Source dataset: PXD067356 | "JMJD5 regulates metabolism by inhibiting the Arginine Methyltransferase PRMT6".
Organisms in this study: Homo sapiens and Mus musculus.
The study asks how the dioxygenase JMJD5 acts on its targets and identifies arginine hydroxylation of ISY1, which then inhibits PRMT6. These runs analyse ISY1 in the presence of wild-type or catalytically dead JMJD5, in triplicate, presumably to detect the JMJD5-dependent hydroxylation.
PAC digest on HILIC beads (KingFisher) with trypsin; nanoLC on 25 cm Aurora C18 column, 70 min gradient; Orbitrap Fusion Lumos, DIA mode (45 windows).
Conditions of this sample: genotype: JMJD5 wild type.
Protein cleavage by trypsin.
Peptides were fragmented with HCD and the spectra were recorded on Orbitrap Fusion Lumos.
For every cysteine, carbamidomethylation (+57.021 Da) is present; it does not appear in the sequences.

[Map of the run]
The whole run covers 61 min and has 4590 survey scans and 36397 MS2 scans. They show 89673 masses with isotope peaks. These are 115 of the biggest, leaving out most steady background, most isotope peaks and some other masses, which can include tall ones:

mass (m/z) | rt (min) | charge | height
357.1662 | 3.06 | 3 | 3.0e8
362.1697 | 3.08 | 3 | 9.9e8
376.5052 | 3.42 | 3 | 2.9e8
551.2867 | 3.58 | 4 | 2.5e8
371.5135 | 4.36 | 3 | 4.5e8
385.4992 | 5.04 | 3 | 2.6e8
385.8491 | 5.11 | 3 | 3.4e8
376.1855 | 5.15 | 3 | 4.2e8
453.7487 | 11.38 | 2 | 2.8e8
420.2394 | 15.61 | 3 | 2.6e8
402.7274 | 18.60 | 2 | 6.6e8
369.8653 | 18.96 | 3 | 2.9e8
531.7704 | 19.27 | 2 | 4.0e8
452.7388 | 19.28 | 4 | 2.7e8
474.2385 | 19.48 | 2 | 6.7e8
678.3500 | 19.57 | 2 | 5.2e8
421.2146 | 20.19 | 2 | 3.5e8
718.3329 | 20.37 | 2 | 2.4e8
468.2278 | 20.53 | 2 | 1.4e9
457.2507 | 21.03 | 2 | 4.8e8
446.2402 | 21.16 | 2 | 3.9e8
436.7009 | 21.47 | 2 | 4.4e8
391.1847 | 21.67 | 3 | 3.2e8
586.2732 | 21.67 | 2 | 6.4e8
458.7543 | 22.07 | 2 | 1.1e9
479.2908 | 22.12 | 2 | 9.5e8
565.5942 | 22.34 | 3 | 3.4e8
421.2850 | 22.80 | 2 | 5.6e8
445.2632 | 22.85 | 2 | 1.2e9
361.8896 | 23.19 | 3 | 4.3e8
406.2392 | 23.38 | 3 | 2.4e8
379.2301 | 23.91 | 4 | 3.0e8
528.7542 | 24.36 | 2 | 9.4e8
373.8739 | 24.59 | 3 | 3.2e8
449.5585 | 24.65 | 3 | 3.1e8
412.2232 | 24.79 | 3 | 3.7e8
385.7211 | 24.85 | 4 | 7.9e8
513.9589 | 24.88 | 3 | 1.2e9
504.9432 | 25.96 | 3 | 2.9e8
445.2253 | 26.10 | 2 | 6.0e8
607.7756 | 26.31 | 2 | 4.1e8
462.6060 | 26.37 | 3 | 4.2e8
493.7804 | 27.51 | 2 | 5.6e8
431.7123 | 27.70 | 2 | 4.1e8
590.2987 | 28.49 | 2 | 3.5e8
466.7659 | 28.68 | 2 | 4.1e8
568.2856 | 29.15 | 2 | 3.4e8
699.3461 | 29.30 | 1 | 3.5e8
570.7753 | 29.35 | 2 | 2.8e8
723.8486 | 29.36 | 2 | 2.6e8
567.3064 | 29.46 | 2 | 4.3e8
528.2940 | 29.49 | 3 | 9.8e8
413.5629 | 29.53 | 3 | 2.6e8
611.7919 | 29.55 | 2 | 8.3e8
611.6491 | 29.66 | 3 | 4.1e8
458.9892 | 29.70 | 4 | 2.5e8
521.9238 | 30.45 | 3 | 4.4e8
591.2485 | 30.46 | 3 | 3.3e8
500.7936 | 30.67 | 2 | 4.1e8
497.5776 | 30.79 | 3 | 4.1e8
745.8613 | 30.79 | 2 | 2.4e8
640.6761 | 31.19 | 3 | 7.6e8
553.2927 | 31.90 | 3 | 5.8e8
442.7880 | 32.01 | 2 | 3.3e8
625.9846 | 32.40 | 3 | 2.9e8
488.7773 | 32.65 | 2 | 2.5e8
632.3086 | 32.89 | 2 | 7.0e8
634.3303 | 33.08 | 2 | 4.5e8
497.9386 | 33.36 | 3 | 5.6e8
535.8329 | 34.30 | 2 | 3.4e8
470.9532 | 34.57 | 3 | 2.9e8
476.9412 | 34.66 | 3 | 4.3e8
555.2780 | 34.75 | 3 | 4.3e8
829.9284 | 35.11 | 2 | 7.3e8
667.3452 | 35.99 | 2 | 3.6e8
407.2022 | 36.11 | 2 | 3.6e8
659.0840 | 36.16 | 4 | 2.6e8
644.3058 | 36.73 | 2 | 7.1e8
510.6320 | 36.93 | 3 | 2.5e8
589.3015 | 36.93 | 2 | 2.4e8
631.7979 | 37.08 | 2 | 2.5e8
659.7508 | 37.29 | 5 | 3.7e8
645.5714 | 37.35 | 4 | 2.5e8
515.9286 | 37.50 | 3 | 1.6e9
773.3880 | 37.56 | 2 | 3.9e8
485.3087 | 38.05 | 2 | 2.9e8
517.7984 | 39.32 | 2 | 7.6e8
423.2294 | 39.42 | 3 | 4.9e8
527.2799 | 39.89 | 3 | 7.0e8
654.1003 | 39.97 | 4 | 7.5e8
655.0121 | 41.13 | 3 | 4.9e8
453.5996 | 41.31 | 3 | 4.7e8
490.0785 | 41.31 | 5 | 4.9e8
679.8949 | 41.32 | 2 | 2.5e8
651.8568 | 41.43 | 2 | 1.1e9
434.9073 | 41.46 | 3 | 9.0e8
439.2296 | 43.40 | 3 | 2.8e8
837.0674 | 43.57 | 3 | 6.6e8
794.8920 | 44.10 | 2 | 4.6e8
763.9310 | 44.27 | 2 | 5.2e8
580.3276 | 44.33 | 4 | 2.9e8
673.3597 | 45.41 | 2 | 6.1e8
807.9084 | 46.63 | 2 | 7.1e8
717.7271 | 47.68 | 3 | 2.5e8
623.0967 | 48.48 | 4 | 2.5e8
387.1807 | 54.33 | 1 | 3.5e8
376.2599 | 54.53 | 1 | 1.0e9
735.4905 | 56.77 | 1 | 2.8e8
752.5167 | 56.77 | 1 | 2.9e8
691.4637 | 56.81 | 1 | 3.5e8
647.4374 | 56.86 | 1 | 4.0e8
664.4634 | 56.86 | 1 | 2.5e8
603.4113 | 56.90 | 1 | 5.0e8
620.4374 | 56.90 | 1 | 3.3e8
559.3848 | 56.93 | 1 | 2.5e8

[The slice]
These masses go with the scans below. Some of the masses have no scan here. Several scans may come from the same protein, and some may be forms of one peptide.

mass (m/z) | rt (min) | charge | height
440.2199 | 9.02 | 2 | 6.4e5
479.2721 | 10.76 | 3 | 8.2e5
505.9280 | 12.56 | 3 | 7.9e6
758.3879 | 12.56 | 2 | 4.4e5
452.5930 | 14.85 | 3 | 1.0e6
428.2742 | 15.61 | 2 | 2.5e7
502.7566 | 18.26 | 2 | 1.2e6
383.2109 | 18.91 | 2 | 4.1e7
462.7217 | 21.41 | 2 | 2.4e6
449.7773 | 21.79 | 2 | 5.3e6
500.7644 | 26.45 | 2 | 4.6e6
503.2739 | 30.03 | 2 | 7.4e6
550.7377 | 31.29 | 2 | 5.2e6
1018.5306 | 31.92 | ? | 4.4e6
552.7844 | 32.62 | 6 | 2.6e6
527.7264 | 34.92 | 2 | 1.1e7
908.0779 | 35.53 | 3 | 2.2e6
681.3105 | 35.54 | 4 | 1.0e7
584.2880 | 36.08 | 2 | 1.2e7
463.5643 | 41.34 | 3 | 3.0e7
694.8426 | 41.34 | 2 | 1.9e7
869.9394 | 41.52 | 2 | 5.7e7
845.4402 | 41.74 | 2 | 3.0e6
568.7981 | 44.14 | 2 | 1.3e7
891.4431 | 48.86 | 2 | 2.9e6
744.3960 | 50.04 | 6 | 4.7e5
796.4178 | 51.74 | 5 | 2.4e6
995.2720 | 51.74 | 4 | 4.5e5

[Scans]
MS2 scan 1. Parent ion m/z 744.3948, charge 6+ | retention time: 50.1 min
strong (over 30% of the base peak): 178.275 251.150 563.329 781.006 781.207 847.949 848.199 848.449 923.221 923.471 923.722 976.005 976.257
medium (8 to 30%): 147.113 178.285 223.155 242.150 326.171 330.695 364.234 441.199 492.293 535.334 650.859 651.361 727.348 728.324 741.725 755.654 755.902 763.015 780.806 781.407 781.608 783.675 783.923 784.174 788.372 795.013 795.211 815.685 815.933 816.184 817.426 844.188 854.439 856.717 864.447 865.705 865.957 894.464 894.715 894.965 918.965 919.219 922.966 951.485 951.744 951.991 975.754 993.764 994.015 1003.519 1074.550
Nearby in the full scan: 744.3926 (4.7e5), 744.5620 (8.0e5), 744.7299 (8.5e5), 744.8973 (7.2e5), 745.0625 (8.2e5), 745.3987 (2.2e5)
Best candidate: HLLQAPLDDAQEILQARFPMPRYINTEHGGSQARFLLSK
Estimated probability: 60%
Protein: Protein transport protein Sec23B (SEC23B, Q15437), if the peptide is right
Fragment annotation:
147.113: y1
650.859: y12(2+)
251.150: b2
364.234: b3
492.293: b4
563.329: b5
330.695: b6(2+)
1003.519: b9
1074.550: b10
951.991: y17-18(2+)
223.155: a2
535.334: a5
651.361: y12(2+) iso1

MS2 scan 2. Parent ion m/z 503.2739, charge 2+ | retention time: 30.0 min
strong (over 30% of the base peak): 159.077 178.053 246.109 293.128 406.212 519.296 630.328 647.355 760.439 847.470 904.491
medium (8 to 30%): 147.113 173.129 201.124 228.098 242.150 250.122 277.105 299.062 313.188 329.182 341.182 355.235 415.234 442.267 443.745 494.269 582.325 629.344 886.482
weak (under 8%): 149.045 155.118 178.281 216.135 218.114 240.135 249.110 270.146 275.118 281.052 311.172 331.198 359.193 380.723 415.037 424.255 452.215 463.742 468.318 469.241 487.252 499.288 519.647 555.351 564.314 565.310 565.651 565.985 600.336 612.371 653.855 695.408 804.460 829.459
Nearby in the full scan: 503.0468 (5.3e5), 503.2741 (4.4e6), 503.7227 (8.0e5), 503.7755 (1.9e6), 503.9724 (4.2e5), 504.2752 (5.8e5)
Best candidate: TGSLQLVCK
Estimated probability: 99%
Protein: E3 ubiquitin-protein ligase ZFP91 (Zfp91, Q62511, Mus musculus)
Fragment annotation:
147.113: y1
406.212: y3
519.296: y4
647.355: y5
760.439: y6
380.723: y6(2+)
847.470: y7
904.491: y8
159.077: b2
246.109: b3
359.193: b4
487.252: b5
600.336: b6
630.328: y5-17
829.459: y7-18
415.234: y7-18(2+)
886.482: y8-18
443.745: y8-18(2+)
228.098: b3-18
341.182: b4-18
469.241: b5-18
582.325: b6-18
218.114: a3
331.198: a4
494.269: p-18(2+)
173.129: internal SL-28
201.124: internal SL
242.150: internal LQ
311.172: internal SLQ-18
329.182: internal SLQ
355.235: internal LQL
442.267: internal SLQL

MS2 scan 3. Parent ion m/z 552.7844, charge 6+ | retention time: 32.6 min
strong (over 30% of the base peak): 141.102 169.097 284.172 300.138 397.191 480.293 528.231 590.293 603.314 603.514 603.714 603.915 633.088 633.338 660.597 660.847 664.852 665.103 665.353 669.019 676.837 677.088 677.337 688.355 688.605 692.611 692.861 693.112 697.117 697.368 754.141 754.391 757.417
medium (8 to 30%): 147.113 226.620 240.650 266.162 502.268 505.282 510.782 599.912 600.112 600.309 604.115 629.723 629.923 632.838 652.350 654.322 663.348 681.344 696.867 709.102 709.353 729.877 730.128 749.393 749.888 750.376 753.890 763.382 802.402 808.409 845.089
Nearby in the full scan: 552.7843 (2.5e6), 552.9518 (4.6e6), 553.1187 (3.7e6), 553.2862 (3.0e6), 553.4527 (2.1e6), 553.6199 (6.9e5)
Best candidate: PAMPMQQARPAQPQEHPFASSRFLQPVHK
Estimated probability: 90%
Protein: Protein transport protein Sec23B (SEC23B, Q15437)
Fragment annotation:
147.113: y1
284.172: y2
480.293: y4
240.650: y4(2+)
757.417: y13(2+)
505.282: y13(3+)
669.019: y17(3+)
169.097: b2
300.138: b3
397.191: b4
528.231: b5
590.293: b11(2+)
654.322: b12(2+)
266.162: y2-18
141.102: a2

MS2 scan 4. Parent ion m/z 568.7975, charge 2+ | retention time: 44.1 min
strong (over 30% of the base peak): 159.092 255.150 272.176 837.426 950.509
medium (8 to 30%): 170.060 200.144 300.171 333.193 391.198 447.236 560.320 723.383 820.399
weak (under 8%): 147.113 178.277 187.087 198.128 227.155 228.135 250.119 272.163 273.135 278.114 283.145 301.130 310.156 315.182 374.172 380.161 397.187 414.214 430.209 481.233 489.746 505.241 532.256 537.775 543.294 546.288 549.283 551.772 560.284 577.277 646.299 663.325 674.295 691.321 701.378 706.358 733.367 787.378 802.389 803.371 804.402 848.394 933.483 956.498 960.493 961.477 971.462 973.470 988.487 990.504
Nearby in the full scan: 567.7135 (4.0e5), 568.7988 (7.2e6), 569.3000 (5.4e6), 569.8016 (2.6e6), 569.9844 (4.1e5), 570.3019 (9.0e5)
Best candidate: WLNYLNWK
Estimated probability: 99%
Protein: Cyclin-D-binding Myb-like transcription factor 1 (DMTF1, Q9Y222)
Fragment annotation:
147.113: y1
333.193: y2
447.236: y3
560.320: y4
723.383: y5
837.426: y6
950.509: y7
300.171: b2
414.214: b3
577.277: b4
804.402: b6
315.182: y2-18
430.209: y3-17
543.294: y4-17
706.358: y5-17
820.399: y6-17
933.483: y7-17
397.187: b3-17
787.378: b6-17
272.176: a2
549.283: a4
560.284: p-17(2+)
228.135: internal LN
250.119: internal NY-28
273.135: internal NW-28
278.114: internal NY
301.130: internal NW
391.198: internal LNY
505.241: internal NYLN
159.092: Imm-W

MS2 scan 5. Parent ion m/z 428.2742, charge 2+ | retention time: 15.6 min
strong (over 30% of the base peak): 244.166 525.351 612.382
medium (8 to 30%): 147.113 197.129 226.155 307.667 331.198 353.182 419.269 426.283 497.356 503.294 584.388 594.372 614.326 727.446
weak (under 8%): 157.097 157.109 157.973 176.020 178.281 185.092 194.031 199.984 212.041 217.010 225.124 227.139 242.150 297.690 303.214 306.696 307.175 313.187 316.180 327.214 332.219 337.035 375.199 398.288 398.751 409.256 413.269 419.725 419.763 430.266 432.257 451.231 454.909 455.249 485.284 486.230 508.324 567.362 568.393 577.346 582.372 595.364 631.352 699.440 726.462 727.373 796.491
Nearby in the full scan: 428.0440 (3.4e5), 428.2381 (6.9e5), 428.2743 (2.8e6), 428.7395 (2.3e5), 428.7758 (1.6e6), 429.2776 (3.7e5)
Best candidate: RAVVVSPK
Estimated probability: 99%
Protein: Cyclin-K (CCNK, O75909)
Fragment annotation:
147.113: y1
244.166: y2
331.198: y3
430.266: y4
699.440: y7
327.214: b3
426.283: b4
525.351: b5
612.382: b6
306.696: b6(2+)
226.155: y2-18
227.139: y2-17
313.187: y3-18
409.256: b4-17
508.324: b5-17
594.372: b6-18
297.690: b6-18(2+)
398.288: a4
497.356: a5
584.388: a6
419.269: p-18(2+)
419.763: p-17(2+)
157.097: internal SP-28
185.092: internal SP

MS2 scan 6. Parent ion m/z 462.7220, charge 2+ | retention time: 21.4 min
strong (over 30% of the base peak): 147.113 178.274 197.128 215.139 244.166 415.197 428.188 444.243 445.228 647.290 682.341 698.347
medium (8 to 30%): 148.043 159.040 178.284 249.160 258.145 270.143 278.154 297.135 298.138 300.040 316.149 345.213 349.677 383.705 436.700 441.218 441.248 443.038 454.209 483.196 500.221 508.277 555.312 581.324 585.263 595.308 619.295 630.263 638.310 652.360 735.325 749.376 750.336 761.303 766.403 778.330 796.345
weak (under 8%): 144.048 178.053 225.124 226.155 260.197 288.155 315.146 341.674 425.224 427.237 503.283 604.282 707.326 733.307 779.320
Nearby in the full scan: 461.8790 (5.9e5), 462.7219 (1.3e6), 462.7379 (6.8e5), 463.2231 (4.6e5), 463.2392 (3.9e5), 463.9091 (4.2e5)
Best candidate: [Carbamyl]-DNARFMK
Estimated probability: 90%
Protein: Protein transport protein Sec23B (SEC23B, Q15437)
Fragment annotation:
147.113: y1
278.154: y2
425.224: y3
581.324: y4
652.360: y5
766.403: y6
383.705: y6(2+)
159.040: b1
500.221: b4
647.290: b5
778.330: b6
749.376: y6-17
483.196: b4-17
630.263: b5-17
315.146: b5-18(2+)
761.303: b6-17
619.295: a5
750.336: a6
454.209: p-17(2+)

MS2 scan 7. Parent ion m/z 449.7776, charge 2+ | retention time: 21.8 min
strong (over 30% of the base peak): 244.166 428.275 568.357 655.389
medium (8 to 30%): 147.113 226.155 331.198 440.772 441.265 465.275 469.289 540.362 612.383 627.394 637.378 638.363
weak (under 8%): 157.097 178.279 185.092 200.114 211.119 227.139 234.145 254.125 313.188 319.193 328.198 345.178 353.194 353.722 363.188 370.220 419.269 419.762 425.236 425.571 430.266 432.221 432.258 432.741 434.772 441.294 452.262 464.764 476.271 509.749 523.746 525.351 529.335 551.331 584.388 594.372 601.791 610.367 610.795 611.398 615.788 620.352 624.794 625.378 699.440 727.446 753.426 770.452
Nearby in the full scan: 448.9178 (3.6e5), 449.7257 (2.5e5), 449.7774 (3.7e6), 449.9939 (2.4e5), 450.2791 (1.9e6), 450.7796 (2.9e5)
Against scan 5, this peptide measures about 43.01 Da heavier. The peaks in common include that scan's y1, y2, y3, y4 and y7. Shifted by that mass, divided by the ion's charge: scan 5's b3 to 370.220, b4 to 469.289, b5 to 568.357, b6 to 655.389, b6(2+) to 328.198.
Best candidate: [Carbamyl]-RAVVVSPK
Estimated probability: 90%
Protein: Cyclin-K (CCNK, O75909)
Fragment annotation:
147.113: y1
244.166: y2
331.198: y3
430.266: y4
529.335: y5
699.440: y7
200.114: b1
370.220: b3
469.289: b4
568.357: b5
655.389: b6
328.198: b6(2+)
226.155: y2-18
227.139: y2-17
313.188: y3-18
254.125: b2-17
353.194: b3-17
452.262: b4-17
551.331: b5-17
637.378: b6-18
638.363: b6-17
319.193: b6-18(2+)
441.294: a4
540.362: a5
627.394: a6
440.772: p-18(2+)
441.265: p-17(2+)
157.097: internal SP-28
185.092: internal SP

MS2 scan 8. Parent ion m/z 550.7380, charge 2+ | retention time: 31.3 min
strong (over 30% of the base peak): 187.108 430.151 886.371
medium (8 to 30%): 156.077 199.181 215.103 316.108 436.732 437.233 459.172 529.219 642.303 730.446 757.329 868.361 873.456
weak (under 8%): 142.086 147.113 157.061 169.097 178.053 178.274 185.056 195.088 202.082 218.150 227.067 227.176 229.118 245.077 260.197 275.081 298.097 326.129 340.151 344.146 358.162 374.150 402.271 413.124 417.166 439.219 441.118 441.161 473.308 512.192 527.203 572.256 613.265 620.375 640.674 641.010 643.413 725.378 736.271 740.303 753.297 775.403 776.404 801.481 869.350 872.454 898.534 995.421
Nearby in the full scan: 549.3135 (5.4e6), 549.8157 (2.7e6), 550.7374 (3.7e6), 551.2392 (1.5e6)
Best candidate: DVEDLVNCH
Estimated probability: 99%
Protein: Cyclin-D-binding Myb-like transcription factor 1 (DMTF1, Q9Y222)
Fragment annotation:
156.077: y1
316.108: y2
430.151: y3
529.219: y4
642.303: y5
757.329: y6
886.371: y7
215.103: b2
344.146: b3
459.172: b4
572.256: b5
298.097: y2-18
413.124: y3-17
512.192: y4-17
740.303: y6-17
868.361: y7-18
869.350: y7-17
441.161: b4-18
187.108: a2
227.067: internal ED-18
229.118: internal VE
245.077: internal ED
275.081: internal NC
340.151: internal EDL-18
358.162: internal EDL
374.150: internal VNC

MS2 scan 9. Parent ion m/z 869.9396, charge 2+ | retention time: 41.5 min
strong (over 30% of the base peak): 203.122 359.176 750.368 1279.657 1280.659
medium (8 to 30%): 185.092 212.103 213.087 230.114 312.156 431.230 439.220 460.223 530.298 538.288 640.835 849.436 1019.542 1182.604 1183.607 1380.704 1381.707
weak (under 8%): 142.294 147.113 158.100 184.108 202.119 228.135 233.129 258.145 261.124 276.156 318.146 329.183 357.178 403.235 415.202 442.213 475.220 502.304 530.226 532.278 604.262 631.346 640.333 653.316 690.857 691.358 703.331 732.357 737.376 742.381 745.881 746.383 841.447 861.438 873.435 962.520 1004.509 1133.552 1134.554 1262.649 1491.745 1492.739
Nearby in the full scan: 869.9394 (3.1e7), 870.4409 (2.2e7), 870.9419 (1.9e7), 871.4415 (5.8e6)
Best candidate: MVQTPYGIVPDVYEK
Estimated probability: 99%
Protein: Dual specificity protein phosphatase 14 (DUSP14, O95147)
Fragment annotation:
147.113: y1
276.156: y2
439.220: y3
538.288: y4
653.316: y5
750.368: y6
849.436: y7
962.520: y8
1019.542: y9
1182.604: y10
1279.657: y11
640.333: y11(2+)
1380.704: y12
690.857: y12(2+)
359.176: b3
460.223: b4
258.145: y2-18
732.357: y6-18
1491.745: y13-17
745.881: y13-18(2+)
442.213: b4-18
203.122: a2
185.092: internal PD-28
202.119: internal QT-28
212.103: internal QT-18
213.087: internal PD
228.135: internal VQ
230.114: internal QT
233.129: internal PY-28
261.124: internal PY
312.156: internal VPD
318.146: internal PYG
329.183: internal VQT
431.230: internal PYGI
475.220: internal PDVY
530.298: internal PYGIV
604.262: internal PDVYE
1183.607: y10 iso1
1280.659: y11 iso1
1492.739: y13-17 iso1

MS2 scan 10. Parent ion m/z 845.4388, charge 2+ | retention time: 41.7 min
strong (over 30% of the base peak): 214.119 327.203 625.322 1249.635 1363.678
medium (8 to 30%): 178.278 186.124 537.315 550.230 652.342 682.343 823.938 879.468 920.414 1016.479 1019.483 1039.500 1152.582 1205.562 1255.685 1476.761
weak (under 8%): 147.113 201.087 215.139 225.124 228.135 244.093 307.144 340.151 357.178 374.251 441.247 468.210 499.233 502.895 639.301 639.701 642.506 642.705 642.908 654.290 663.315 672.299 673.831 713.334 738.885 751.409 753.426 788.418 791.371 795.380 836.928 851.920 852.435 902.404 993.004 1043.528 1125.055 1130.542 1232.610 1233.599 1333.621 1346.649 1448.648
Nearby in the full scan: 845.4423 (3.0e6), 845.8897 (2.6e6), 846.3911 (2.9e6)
Best candidate: [Carbamyl]-AVLNPLCQVDYRAK
Estimated probability: 85%
Protein: Protein transport protein Sec23B (SEC23B, Q15437) (or a close relative)
Fragment annotation:
147.113: y1
374.251: y3
537.315: y4
652.342: y5
751.409: y6
879.468: y7
1039.500: y8
1152.582: y9
1249.635: y10
625.322: y10(2+)
1363.678: y11
682.343: y11(2+)
1476.761: y12
738.885: y12(2+)
788.418: y13(2+)
214.119: b2
327.203: b3
441.247: b4
1232.610: y10-17
1346.649: y11-17
673.831: y11-17(2+)
186.124: a2
836.928: p-17(2+)
228.135: internal LN
499.233: internal PLCQ
713.334: internal PLCQVD

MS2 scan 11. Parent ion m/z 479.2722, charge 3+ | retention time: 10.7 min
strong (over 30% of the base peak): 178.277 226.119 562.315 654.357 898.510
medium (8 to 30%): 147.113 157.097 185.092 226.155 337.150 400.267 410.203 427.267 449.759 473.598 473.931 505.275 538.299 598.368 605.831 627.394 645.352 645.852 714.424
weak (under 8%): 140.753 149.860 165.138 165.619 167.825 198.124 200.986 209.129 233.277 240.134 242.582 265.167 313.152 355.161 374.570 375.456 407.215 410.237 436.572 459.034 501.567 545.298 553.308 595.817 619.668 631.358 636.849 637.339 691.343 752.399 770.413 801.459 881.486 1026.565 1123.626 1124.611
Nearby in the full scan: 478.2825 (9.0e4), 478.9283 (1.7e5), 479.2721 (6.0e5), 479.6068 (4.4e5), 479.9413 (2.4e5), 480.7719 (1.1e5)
Best candidate: KPSPQPSSPRQVK
Estimated probability: 99%
Protein: Cyclin-K (CCNK, O75909)
Fragment annotation:
147.113: y1
627.394: y5
714.424: y6
801.459: y7
898.510: y8
449.759: y8(2+)
1026.565: y9
1123.626: y10
562.315: y10(2+)
605.831: y11(2+)
654.357: y12(2+)
436.572: y12(3+)
226.155: b2
157.097: b3(2+)
410.237: b4
538.299: b5
595.817: b11(2+)
645.352: b12(2+)
881.486: y8-17
505.275: y9-17(2+)
553.308: y10-18(2+)
209.129: b2-17
473.598: p-17(3+)
185.092: internal PS
198.124: internal PQ-28
226.119: internal PQ
313.152: internal SPQ
410.203: internal PSPQ
473.931: p-17(3+) iso1
645.852: b12(2+) iso1

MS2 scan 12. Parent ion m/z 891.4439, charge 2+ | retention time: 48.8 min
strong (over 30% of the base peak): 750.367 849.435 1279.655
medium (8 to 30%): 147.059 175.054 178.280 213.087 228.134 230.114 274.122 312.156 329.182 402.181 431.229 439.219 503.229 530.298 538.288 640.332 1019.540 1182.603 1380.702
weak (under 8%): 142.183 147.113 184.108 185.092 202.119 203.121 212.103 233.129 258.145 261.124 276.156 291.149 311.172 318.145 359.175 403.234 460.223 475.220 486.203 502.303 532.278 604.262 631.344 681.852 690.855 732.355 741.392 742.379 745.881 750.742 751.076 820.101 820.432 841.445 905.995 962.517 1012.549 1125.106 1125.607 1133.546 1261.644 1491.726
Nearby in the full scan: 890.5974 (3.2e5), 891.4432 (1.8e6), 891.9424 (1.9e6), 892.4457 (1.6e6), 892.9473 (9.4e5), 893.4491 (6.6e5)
Compared with scan 9, this peptide measures about 43.01 Da heavier. Shared peaks include scan 9's y7, y8, y9, y10, y11, y11(2+), y12 and y12(2+). Moved by the same mass: scan 9's b3 to 402.181, b4 to 503.229.
Best candidate: [Carbamyl]-MVQTPYGIVPDVYEK
Estimated probability: 90%
Protein: Dual specificity protein phosphatase 14 (DUSP14, O95147)
Fragment annotation:
147.113: y1
276.156: y2
439.219: y3
538.288: y4
750.367: y6
849.435: y7
962.517: y8
1019.540: y9
1182.603: y10
1279.655: y11
640.332: y11(2+)
1380.702: y12
690.855: y12(2+)
175.054: b1
274.122: b2
402.181: b3
503.229: b4
258.145: y2-18
732.355: y6-18
1261.644: y11-18
681.852: y12-18(2+)
1491.726: y13-17
745.881: y13-18(2+)
486.203: b4-17
147.059: a1
185.092: internal PD-28
202.119: internal QT-28
212.103: internal QT-18
213.087: internal PD
228.134: internal VQ
230.114: internal QT
233.129: internal PY-28
261.124: internal PY
311.172: internal VQT-18
312.156: internal VPD
318.145: internal PYG
329.182: internal VQT
431.229: internal PYGI
475.220: internal PDVY
530.298: internal PYGIV
604.262: internal PDVYE

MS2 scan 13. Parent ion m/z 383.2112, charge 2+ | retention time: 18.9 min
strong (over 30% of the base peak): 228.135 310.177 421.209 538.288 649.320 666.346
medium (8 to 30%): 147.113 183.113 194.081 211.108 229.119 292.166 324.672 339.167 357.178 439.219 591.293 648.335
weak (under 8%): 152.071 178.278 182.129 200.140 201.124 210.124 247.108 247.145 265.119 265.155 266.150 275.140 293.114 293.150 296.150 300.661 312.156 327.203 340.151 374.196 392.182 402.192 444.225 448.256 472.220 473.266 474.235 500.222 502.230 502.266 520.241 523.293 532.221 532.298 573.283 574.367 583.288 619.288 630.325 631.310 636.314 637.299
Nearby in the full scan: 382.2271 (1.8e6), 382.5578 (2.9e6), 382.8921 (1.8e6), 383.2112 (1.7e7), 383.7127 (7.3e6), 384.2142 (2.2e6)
Best candidate: no reliable match

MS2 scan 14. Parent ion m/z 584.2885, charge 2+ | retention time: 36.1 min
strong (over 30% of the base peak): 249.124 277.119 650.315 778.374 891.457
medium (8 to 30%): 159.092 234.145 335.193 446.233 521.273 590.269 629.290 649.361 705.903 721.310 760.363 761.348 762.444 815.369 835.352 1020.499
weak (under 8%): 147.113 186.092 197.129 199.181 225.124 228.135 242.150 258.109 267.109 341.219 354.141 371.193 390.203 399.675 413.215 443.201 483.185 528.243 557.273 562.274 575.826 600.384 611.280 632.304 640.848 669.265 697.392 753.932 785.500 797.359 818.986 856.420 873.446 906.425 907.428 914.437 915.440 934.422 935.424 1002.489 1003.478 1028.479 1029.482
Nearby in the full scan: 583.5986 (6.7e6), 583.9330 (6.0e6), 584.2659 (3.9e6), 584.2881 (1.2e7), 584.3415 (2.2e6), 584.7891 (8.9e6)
Best candidate: FEIQEWTSK
Estimated probability: 99%
Protein: Cyclin-K (CCNK, O75909)
Fragment annotation:
147.113: y1
234.145: y2
335.193: y3
521.273: y4
650.315: y5
778.374: y6
891.457: y7
446.233: y7(2+)
1020.499: y8
277.119: b2
390.203: b3
632.304: y5-18
760.363: y6-18
761.348: y6-17
873.446: y7-18
1002.489: y8-18
1003.478: y8-17
629.290: b5-18
815.369: b6-18
249.124: a2
242.150: internal IQ
258.109: internal QE
371.193: internal EIQ
557.273: internal IQEW
159.092: Imm-W

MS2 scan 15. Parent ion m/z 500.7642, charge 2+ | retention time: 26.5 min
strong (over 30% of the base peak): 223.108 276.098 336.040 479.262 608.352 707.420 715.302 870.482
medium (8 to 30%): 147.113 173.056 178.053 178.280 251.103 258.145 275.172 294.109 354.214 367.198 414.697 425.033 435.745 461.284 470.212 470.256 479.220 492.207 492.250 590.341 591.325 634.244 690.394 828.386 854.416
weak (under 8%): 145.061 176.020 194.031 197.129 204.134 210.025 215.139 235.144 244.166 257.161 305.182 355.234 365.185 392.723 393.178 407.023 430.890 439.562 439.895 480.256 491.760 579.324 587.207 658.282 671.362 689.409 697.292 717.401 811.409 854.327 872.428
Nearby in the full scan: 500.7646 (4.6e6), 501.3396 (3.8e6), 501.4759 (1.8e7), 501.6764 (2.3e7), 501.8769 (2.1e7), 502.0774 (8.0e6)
Best candidate: [Carbamyl]-SYVFRGTK
Estimated probability: 90%
Protein: Protein transport protein Sec23B (SEC23B, Q15437) (or a close relative)
Fragment annotation:
147.113: y1
305.182: y3
461.284: y4
608.352: y5
707.420: y6
354.214: y6(2+)
870.482: y7
435.745: y7(2+)
294.109: b2
393.178: b3
854.416: b7
590.341: y5-18
591.325: y5-17
689.409: y6-18
690.394: y6-17
276.098: b2-18
365.185: a3
491.760: p-18(2+)
492.250: p-17(2+)

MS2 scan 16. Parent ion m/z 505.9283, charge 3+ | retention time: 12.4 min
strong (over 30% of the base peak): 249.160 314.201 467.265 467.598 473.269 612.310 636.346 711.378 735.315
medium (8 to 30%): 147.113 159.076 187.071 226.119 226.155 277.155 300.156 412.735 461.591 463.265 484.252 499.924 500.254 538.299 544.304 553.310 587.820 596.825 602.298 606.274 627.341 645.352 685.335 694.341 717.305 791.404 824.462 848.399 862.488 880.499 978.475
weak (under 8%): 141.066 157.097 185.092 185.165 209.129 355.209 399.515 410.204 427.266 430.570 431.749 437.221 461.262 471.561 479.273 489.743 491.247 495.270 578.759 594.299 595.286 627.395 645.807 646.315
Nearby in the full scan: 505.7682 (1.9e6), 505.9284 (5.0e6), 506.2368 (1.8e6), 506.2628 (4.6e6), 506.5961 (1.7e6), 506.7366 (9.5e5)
Relative to scan 11, this peptide measures about 79.97 Da heavier. Recurring here: scan 11's b2, b3(2+), b5, y1 and y5. Moved by the same mass, divided by the ion's charge: scan 11's b12(2+) to 685.335, y8 to 978.475, y8(2+) to 489.743, y10(2+) to 602.298, y12(2+) to 694.341.
Best candidate: KPSPQPSS[Phospho]PRQVK
Estimated probability: 90%
Not ruled out: KPSPQPS[Phospho]SPRQVK 5%
The peaks do not settle the modification site.
Protein: Cyclin-K (CCNK, O75909)
Fragment annotation, taking the likeliest candidate:
147.113: y1
627.395: y5
314.201: y5(2+)
978.475: y8
489.743: y8(2+)
602.298: y10(2+)
694.341: y12(2+)
226.155: b2
157.097: b3(2+)
538.299: b5
685.335: b12(2+)
880.499: y8-98
553.310: y10-98(2+)
596.825: y11-98(2+)
645.352: y12-98(2+)
209.129: b2-17
791.404: b8-98
636.346: b12-98(2+)
473.269: p-98(3+)
499.924: p-18(3+)
500.254: p-17(3+)
410.204: internal PSPQ

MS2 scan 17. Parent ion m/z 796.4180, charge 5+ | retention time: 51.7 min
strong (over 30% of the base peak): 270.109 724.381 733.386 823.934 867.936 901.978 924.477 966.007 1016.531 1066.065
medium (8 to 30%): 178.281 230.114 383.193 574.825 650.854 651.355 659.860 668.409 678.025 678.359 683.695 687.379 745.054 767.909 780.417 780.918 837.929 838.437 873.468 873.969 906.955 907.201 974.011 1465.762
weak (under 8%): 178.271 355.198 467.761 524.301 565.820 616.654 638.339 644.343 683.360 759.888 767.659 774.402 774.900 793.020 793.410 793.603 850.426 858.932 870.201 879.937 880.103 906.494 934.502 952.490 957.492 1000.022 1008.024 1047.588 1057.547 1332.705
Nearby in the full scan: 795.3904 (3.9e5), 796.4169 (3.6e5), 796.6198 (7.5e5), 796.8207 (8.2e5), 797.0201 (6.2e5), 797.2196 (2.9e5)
Best candidate: RLAEVVHELTSTEPGDIVTQGVSWAAVAERVGTRSEK
Estimated probability: 90%
Protein: Cyclin-D-binding Myb-like transcription factor 1 (DMTF1, Q9Y222)
Fragment annotation:
687.379: y13(2+)
780.417: y14(2+)
823.934: y15(2+)
873.468: y16(2+)
901.978: y17(2+)
966.007: y18(2+)
644.343: y18(3+)
1016.531: y19(2+)
678.025: y19(3+)
1066.065: y20(2+)
838.437: y24(3+)
668.409: b6
934.502: b8
467.761: b8(2+)
1047.588: b9
524.301: b9(2+)
574.825: b10(2+)
1465.762: b13
733.386: b13(2+)
867.936: b16(2+)
924.477: b17(2+)
616.654: b17(3+)
974.011: b18(2+)
683.360: b19(3+)
745.054: b21(3+)
957.492: y18-17(2+)
1008.024: y19-17(2+)
1057.547: y20-17(2+)
565.820: b10-18(2+)
659.860: b12-18(2+)
724.381: b13-18(2+)
858.932: b16-18(2+)
793.020: p-17(5+)
230.114: internal TQ
270.109: internal PGD
383.193: internal PGDI
678.359: y19(3+) iso1
683.695: b19(3+) iso1
780.918: y14(2+) iso1
873.969: y16(2+) iso1

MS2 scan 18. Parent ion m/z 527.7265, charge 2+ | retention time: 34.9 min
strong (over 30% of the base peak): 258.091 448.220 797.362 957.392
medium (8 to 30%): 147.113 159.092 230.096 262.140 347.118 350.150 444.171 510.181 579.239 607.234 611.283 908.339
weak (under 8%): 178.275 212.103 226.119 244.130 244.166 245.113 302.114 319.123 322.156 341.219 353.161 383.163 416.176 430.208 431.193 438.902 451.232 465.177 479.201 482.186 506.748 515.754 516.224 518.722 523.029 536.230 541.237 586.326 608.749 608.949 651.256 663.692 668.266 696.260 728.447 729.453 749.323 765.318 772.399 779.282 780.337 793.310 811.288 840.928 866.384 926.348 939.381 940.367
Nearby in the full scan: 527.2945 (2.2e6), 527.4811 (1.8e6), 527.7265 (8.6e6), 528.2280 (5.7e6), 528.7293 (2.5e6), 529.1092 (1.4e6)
Best candidate: PCWYWDK
Estimated probability: 99%
Protein: Cyclin-K (CCNK, O75909)
Fragment annotation:
147.113: y1
262.140: y2
448.220: y3
611.283: y4
797.362: y5
957.392: y6
479.201: y6(2+)
258.091: b2
444.171: b3
607.234: b4
793.310: b5
908.339: b6
244.130: y2-18
245.113: y2-17
430.208: y3-18
431.193: y3-17
780.337: y5-17
939.381: y6-18
940.367: y6-17
230.096: a2
416.176: a3
579.239: a4
765.318: a5
518.722: p-18(2+)
302.114: internal WD
319.123: internal CW-28
322.156: internal WY-28
347.118: internal CW
350.150: internal WY
465.177: internal YWD
510.181: internal CWY
536.230: internal WYW
651.256: internal WYWD
696.260: internal CWYW
159.092: Imm-W

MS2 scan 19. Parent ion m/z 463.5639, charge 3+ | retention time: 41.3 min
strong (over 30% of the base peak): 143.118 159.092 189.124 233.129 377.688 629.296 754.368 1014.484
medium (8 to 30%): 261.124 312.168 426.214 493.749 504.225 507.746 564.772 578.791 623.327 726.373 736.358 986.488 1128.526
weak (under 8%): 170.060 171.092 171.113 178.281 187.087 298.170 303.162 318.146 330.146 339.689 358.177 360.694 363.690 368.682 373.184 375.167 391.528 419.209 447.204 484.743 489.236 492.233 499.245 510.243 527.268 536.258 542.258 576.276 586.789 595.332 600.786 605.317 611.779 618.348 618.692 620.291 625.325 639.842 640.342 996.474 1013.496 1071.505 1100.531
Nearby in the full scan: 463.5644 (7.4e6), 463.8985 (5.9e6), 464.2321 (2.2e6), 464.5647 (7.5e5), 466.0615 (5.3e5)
Best candidate: ESRHLMPYWGI
Estimated probability: 99%
Protein: Dual specificity protein phosphatase 14 (DUSP14, O95147)
Fragment annotation:
189.124: y2
373.184: b3
510.243: b4
623.327: b5
312.168: b5(2+)
754.368: b6
377.688: b6(2+)
426.214: b7(2+)
1014.484: b8
507.746: b8(2+)
600.786: b9(2+)
629.296: b10(2+)
171.113: y2-18
492.233: b4-18
605.317: b5-18
303.162: b5-18(2+)
736.358: b6-18
368.682: b6-18(2+)
996.474: b8-18
620.291: b10-18(2+)
595.332: a5
726.373: a6
986.488: a8
233.129: internal PY-28
261.124: internal PY
447.204: internal PYW
504.225: internal PYWG
159.092: Imm-W

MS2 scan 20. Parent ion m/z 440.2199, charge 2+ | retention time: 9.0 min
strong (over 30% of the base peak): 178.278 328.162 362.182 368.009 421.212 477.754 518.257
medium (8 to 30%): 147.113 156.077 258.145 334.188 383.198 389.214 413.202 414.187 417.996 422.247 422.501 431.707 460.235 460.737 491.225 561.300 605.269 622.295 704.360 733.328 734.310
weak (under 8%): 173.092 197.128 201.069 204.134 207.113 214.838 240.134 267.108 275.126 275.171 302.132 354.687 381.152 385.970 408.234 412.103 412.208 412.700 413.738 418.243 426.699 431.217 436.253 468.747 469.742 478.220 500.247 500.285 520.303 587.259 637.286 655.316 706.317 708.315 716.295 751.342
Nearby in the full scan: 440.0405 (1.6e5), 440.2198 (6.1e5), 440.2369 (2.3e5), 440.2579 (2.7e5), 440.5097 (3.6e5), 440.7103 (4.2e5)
Best candidate: [Gln->pyro-Glu]-QLHENQK
Estimated probability: 99%
Protein: Cyclin-D-binding Myb-like transcription factor 1 (DMTF1, Q9Y222)
Fragment annotation:
147.113: y1
275.171: y2
389.214: y3
518.257: y4
655.316: y5
328.162: y5(2+)
362.182: b3
491.225: b4
605.269: b5
733.328: b6
258.145: y2-17
500.247: y4-18
207.113: b2-18
587.259: b5-18
716.295: b6-17
197.128: a2
334.188: a3
431.217: p-18(2+)
431.707: p-17(2+)
381.152: internal HEN

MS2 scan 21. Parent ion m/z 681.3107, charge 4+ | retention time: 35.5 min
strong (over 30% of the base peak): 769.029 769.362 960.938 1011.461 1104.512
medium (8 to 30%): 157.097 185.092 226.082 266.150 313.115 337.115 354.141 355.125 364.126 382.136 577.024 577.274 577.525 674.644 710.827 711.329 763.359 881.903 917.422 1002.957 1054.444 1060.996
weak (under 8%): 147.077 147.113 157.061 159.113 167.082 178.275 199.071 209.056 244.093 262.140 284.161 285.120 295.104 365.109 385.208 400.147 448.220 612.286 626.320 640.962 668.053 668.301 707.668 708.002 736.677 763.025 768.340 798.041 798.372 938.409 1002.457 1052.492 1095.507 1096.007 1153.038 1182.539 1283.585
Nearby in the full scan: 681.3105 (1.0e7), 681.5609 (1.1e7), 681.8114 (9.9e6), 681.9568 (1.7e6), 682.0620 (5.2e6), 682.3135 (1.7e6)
Compared with scan 18, this peptide measures about 1667.78 Da heavier. The peaks in common include that scan's y1, y2 and y3.
Best candidate: ENSSPSVTSANLDHTKPCWYWDK
Estimated probability: 99%
Protein: Cyclin-K (CCNK, O75909)
Fragment annotation:
147.113: y1
262.140: y2
448.220: y3
1054.444: y7
1182.539: y8
1283.585: y9
710.827: y10(2+)
768.340: y11(2+)
881.903: y13(2+)
917.422: y14(2+)
960.938: y15(2+)
640.962: y15(3+)
1011.461: y16(2+)
674.644: y16(3+)
1060.996: y17(2+)
707.668: y17(3+)
1104.512: y18(2+)
736.677: y18(3+)
1153.038: y19(2+)
769.029: y19(3+)
798.041: y20(3+)
244.093: b2
1002.457: y16-18(2+)
1002.957: y16-17(2+)
1052.492: y17-17(2+)
1095.507: y18-18(2+)
1096.007: y18-17(2+)
226.082: b2-18
313.115: b3-18
400.147: b4-18
157.097: internal SP-28
167.082: internal SP-18
185.092: internal SP
266.150: internal PSV-18
284.161: internal PSV
354.141: internal DHT
385.208: internal PSVT
708.002: y17(3+) iso1
711.329: y10(2+) iso1
769.362: y19(3+) iso1
798.372: y20(3+) iso1

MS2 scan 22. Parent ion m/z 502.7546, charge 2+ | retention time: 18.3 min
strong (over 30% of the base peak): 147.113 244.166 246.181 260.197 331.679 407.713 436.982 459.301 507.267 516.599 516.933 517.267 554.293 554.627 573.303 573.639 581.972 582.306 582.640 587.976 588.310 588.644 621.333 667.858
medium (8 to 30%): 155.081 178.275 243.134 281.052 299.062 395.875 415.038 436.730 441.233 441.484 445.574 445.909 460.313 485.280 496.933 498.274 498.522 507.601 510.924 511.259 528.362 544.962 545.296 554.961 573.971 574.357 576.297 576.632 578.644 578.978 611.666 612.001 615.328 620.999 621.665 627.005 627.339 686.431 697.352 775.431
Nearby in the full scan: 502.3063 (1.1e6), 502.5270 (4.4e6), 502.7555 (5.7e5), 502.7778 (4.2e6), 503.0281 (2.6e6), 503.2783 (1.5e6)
Best candidate: DNSNSLQVK
Estimated probability: 90%
Protein: RAS guanyl-releasing protein 2 (RASGRP2, Q7LDG7)
Fragment annotation:
147.113: y1
246.181: y2
244.166: y4(2+)
574.357: y5
775.431: y7
436.730: y8-17(2+)

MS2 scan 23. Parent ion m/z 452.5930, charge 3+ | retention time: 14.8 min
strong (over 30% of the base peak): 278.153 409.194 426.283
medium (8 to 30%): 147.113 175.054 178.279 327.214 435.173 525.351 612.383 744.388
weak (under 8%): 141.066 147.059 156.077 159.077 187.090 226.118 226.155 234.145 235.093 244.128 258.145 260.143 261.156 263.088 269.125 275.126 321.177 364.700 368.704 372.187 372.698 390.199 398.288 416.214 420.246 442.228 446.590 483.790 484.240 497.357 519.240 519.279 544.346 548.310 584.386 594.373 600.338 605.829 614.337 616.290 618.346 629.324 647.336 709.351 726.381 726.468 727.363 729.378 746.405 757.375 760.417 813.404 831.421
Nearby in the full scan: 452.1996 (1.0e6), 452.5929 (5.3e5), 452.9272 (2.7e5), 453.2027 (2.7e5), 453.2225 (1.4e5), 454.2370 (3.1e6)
Relative to scan 5, the neutral mass is about 500.22 Da heavier. Shared peaks include that scan's b3, b4, b5, b6 and y1. Moved by the same mass: scan 5's y2 to 744.388 (y6 here), y3 to 831.421 (y7 here).
Best candidate: RAVVVSPKEENK
Estimated probability: 99%
Protein: Cyclin-K (CCNK, O75909)
Fragment annotation:
147.113: y1
261.156: y2
390.199: y3
519.240: y4
647.336: y5
744.388: y6
372.698: y6(2+)
831.421: y7
416.214: y7(2+)
600.338: y11(2+)
327.214: b3
426.283: b4
525.351: b5
612.383: b6
483.790: b9(2+)
548.310: b10(2+)
244.128: y2-17
372.187: y3-18
187.090: y3-17(2+)
629.324: y5-18
726.381: y6-18
727.363: y6-17
813.404: y7-18
594.373: b6-18
398.288: a4
497.357: a5
584.386: a6
446.590: p-18(3+)
226.155: internal PK
258.145: internal KE
442.228: internal SPKE
484.240: internal PKEE

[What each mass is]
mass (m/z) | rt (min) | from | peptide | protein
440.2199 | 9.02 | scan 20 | [Gln->pyro-Glu]-QLHENQK | DMTF1
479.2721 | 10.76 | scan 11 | KPSPQPSSPRQVK | CCNK
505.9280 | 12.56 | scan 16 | KPSPQPSS[Phospho]PRQVK (site uncertain) | CCNK
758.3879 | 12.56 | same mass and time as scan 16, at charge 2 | KPSPQPSS[Phospho]PRQVK (site uncertain) | CCNK
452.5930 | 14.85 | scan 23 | RAVVVSPKEENK | CCNK
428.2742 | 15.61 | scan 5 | RAVVVSPK | CCNK
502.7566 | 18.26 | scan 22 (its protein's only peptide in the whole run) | DNSNSLQVK | RASGRP2 (rests on one peptide)
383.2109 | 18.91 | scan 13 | unassigned | -
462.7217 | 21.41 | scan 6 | [Carbamyl]-DNARFMK | SEC23B
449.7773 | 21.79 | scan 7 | [Carbamyl]-RAVVVSPK | CCNK
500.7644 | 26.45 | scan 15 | [Carbamyl]-SYVFRGTK | SEC23B (or a close relative)
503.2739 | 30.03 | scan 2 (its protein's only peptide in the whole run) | TGSLQLVCK | Zfp91 (rests on one peptide)
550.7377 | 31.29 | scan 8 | DVEDLVNCH | DMTF1
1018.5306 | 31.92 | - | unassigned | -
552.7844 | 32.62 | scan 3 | PAMPMQQARPAQPQEHPFASSRFLQPVHK | SEC23B
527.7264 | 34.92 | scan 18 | PCWYWDK | CCNK
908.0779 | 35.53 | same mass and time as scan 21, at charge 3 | ENSSPSVTSANLDHTKPCWYWDK | CCNK
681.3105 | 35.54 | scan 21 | ENSSPSVTSANLDHTKPCWYWDK | CCNK
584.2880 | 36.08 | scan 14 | FEIQEWTSK | CCNK
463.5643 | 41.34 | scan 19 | ESRHLMPYWGI | DUSP14
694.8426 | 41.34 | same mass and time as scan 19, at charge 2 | ESRHLMPYWGI | DUSP14
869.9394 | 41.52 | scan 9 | MVQTPYGIVPDVYEK | DUSP14
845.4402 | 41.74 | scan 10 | [Carbamyl]-AVLNPLCQVDYRAK | SEC23B (or a close relative)
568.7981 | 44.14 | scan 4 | WLNYLNWK | DMTF1
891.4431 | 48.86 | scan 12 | [Carbamyl]-MVQTPYGIVPDVYEK | DUSP14
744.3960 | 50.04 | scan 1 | HLLQAPLDDAQEILQARFPMPRYINTEHGGSQARFLLSK (uncertain) | SEC23B, if the peptide is right
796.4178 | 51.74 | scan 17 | RLAEVVHELTSTEPGDIVTQGVSWAAVAERVGTRSEK | DMTF1
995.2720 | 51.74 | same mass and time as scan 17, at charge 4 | RLAEVVHELTSTEPGDIVTQGVSWAAVAERVGTRSEK | DMTF1

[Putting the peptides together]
- Scans 3, 6, 10 and 15: 4 peptides of Protein transport protein Sec23B (SEC23B, Q15437). These scans cover residues 68-81, 186-193, 209-237 and 321-327 of its 767 residues. 2 of the peptides could also come from a close relative. Scan 1 may belong here too.
- Scans 4, 8, 17 and 20: 4 peptides of Cyclin-D-binding Myb-like transcription factor 1 (DMTF1, Q9Y222). These scans cover residues 283-319, 325-332, 408-414 and 752-760 of its 760 residues.
- Scans 5, 7, 11, 14, 16, 18, 21 and 23: 6 peptides of Cyclin-K (CCNK, O75909). These scans cover residues 6-28, 220-228 and 322-346 of its 580 residues.
- Scans 9, 12 and 19: 2 peptides of Dual specificity protein phosphatase 14 (DUSP14, O95147). These scans cover residues 173-198 of its 198 residues.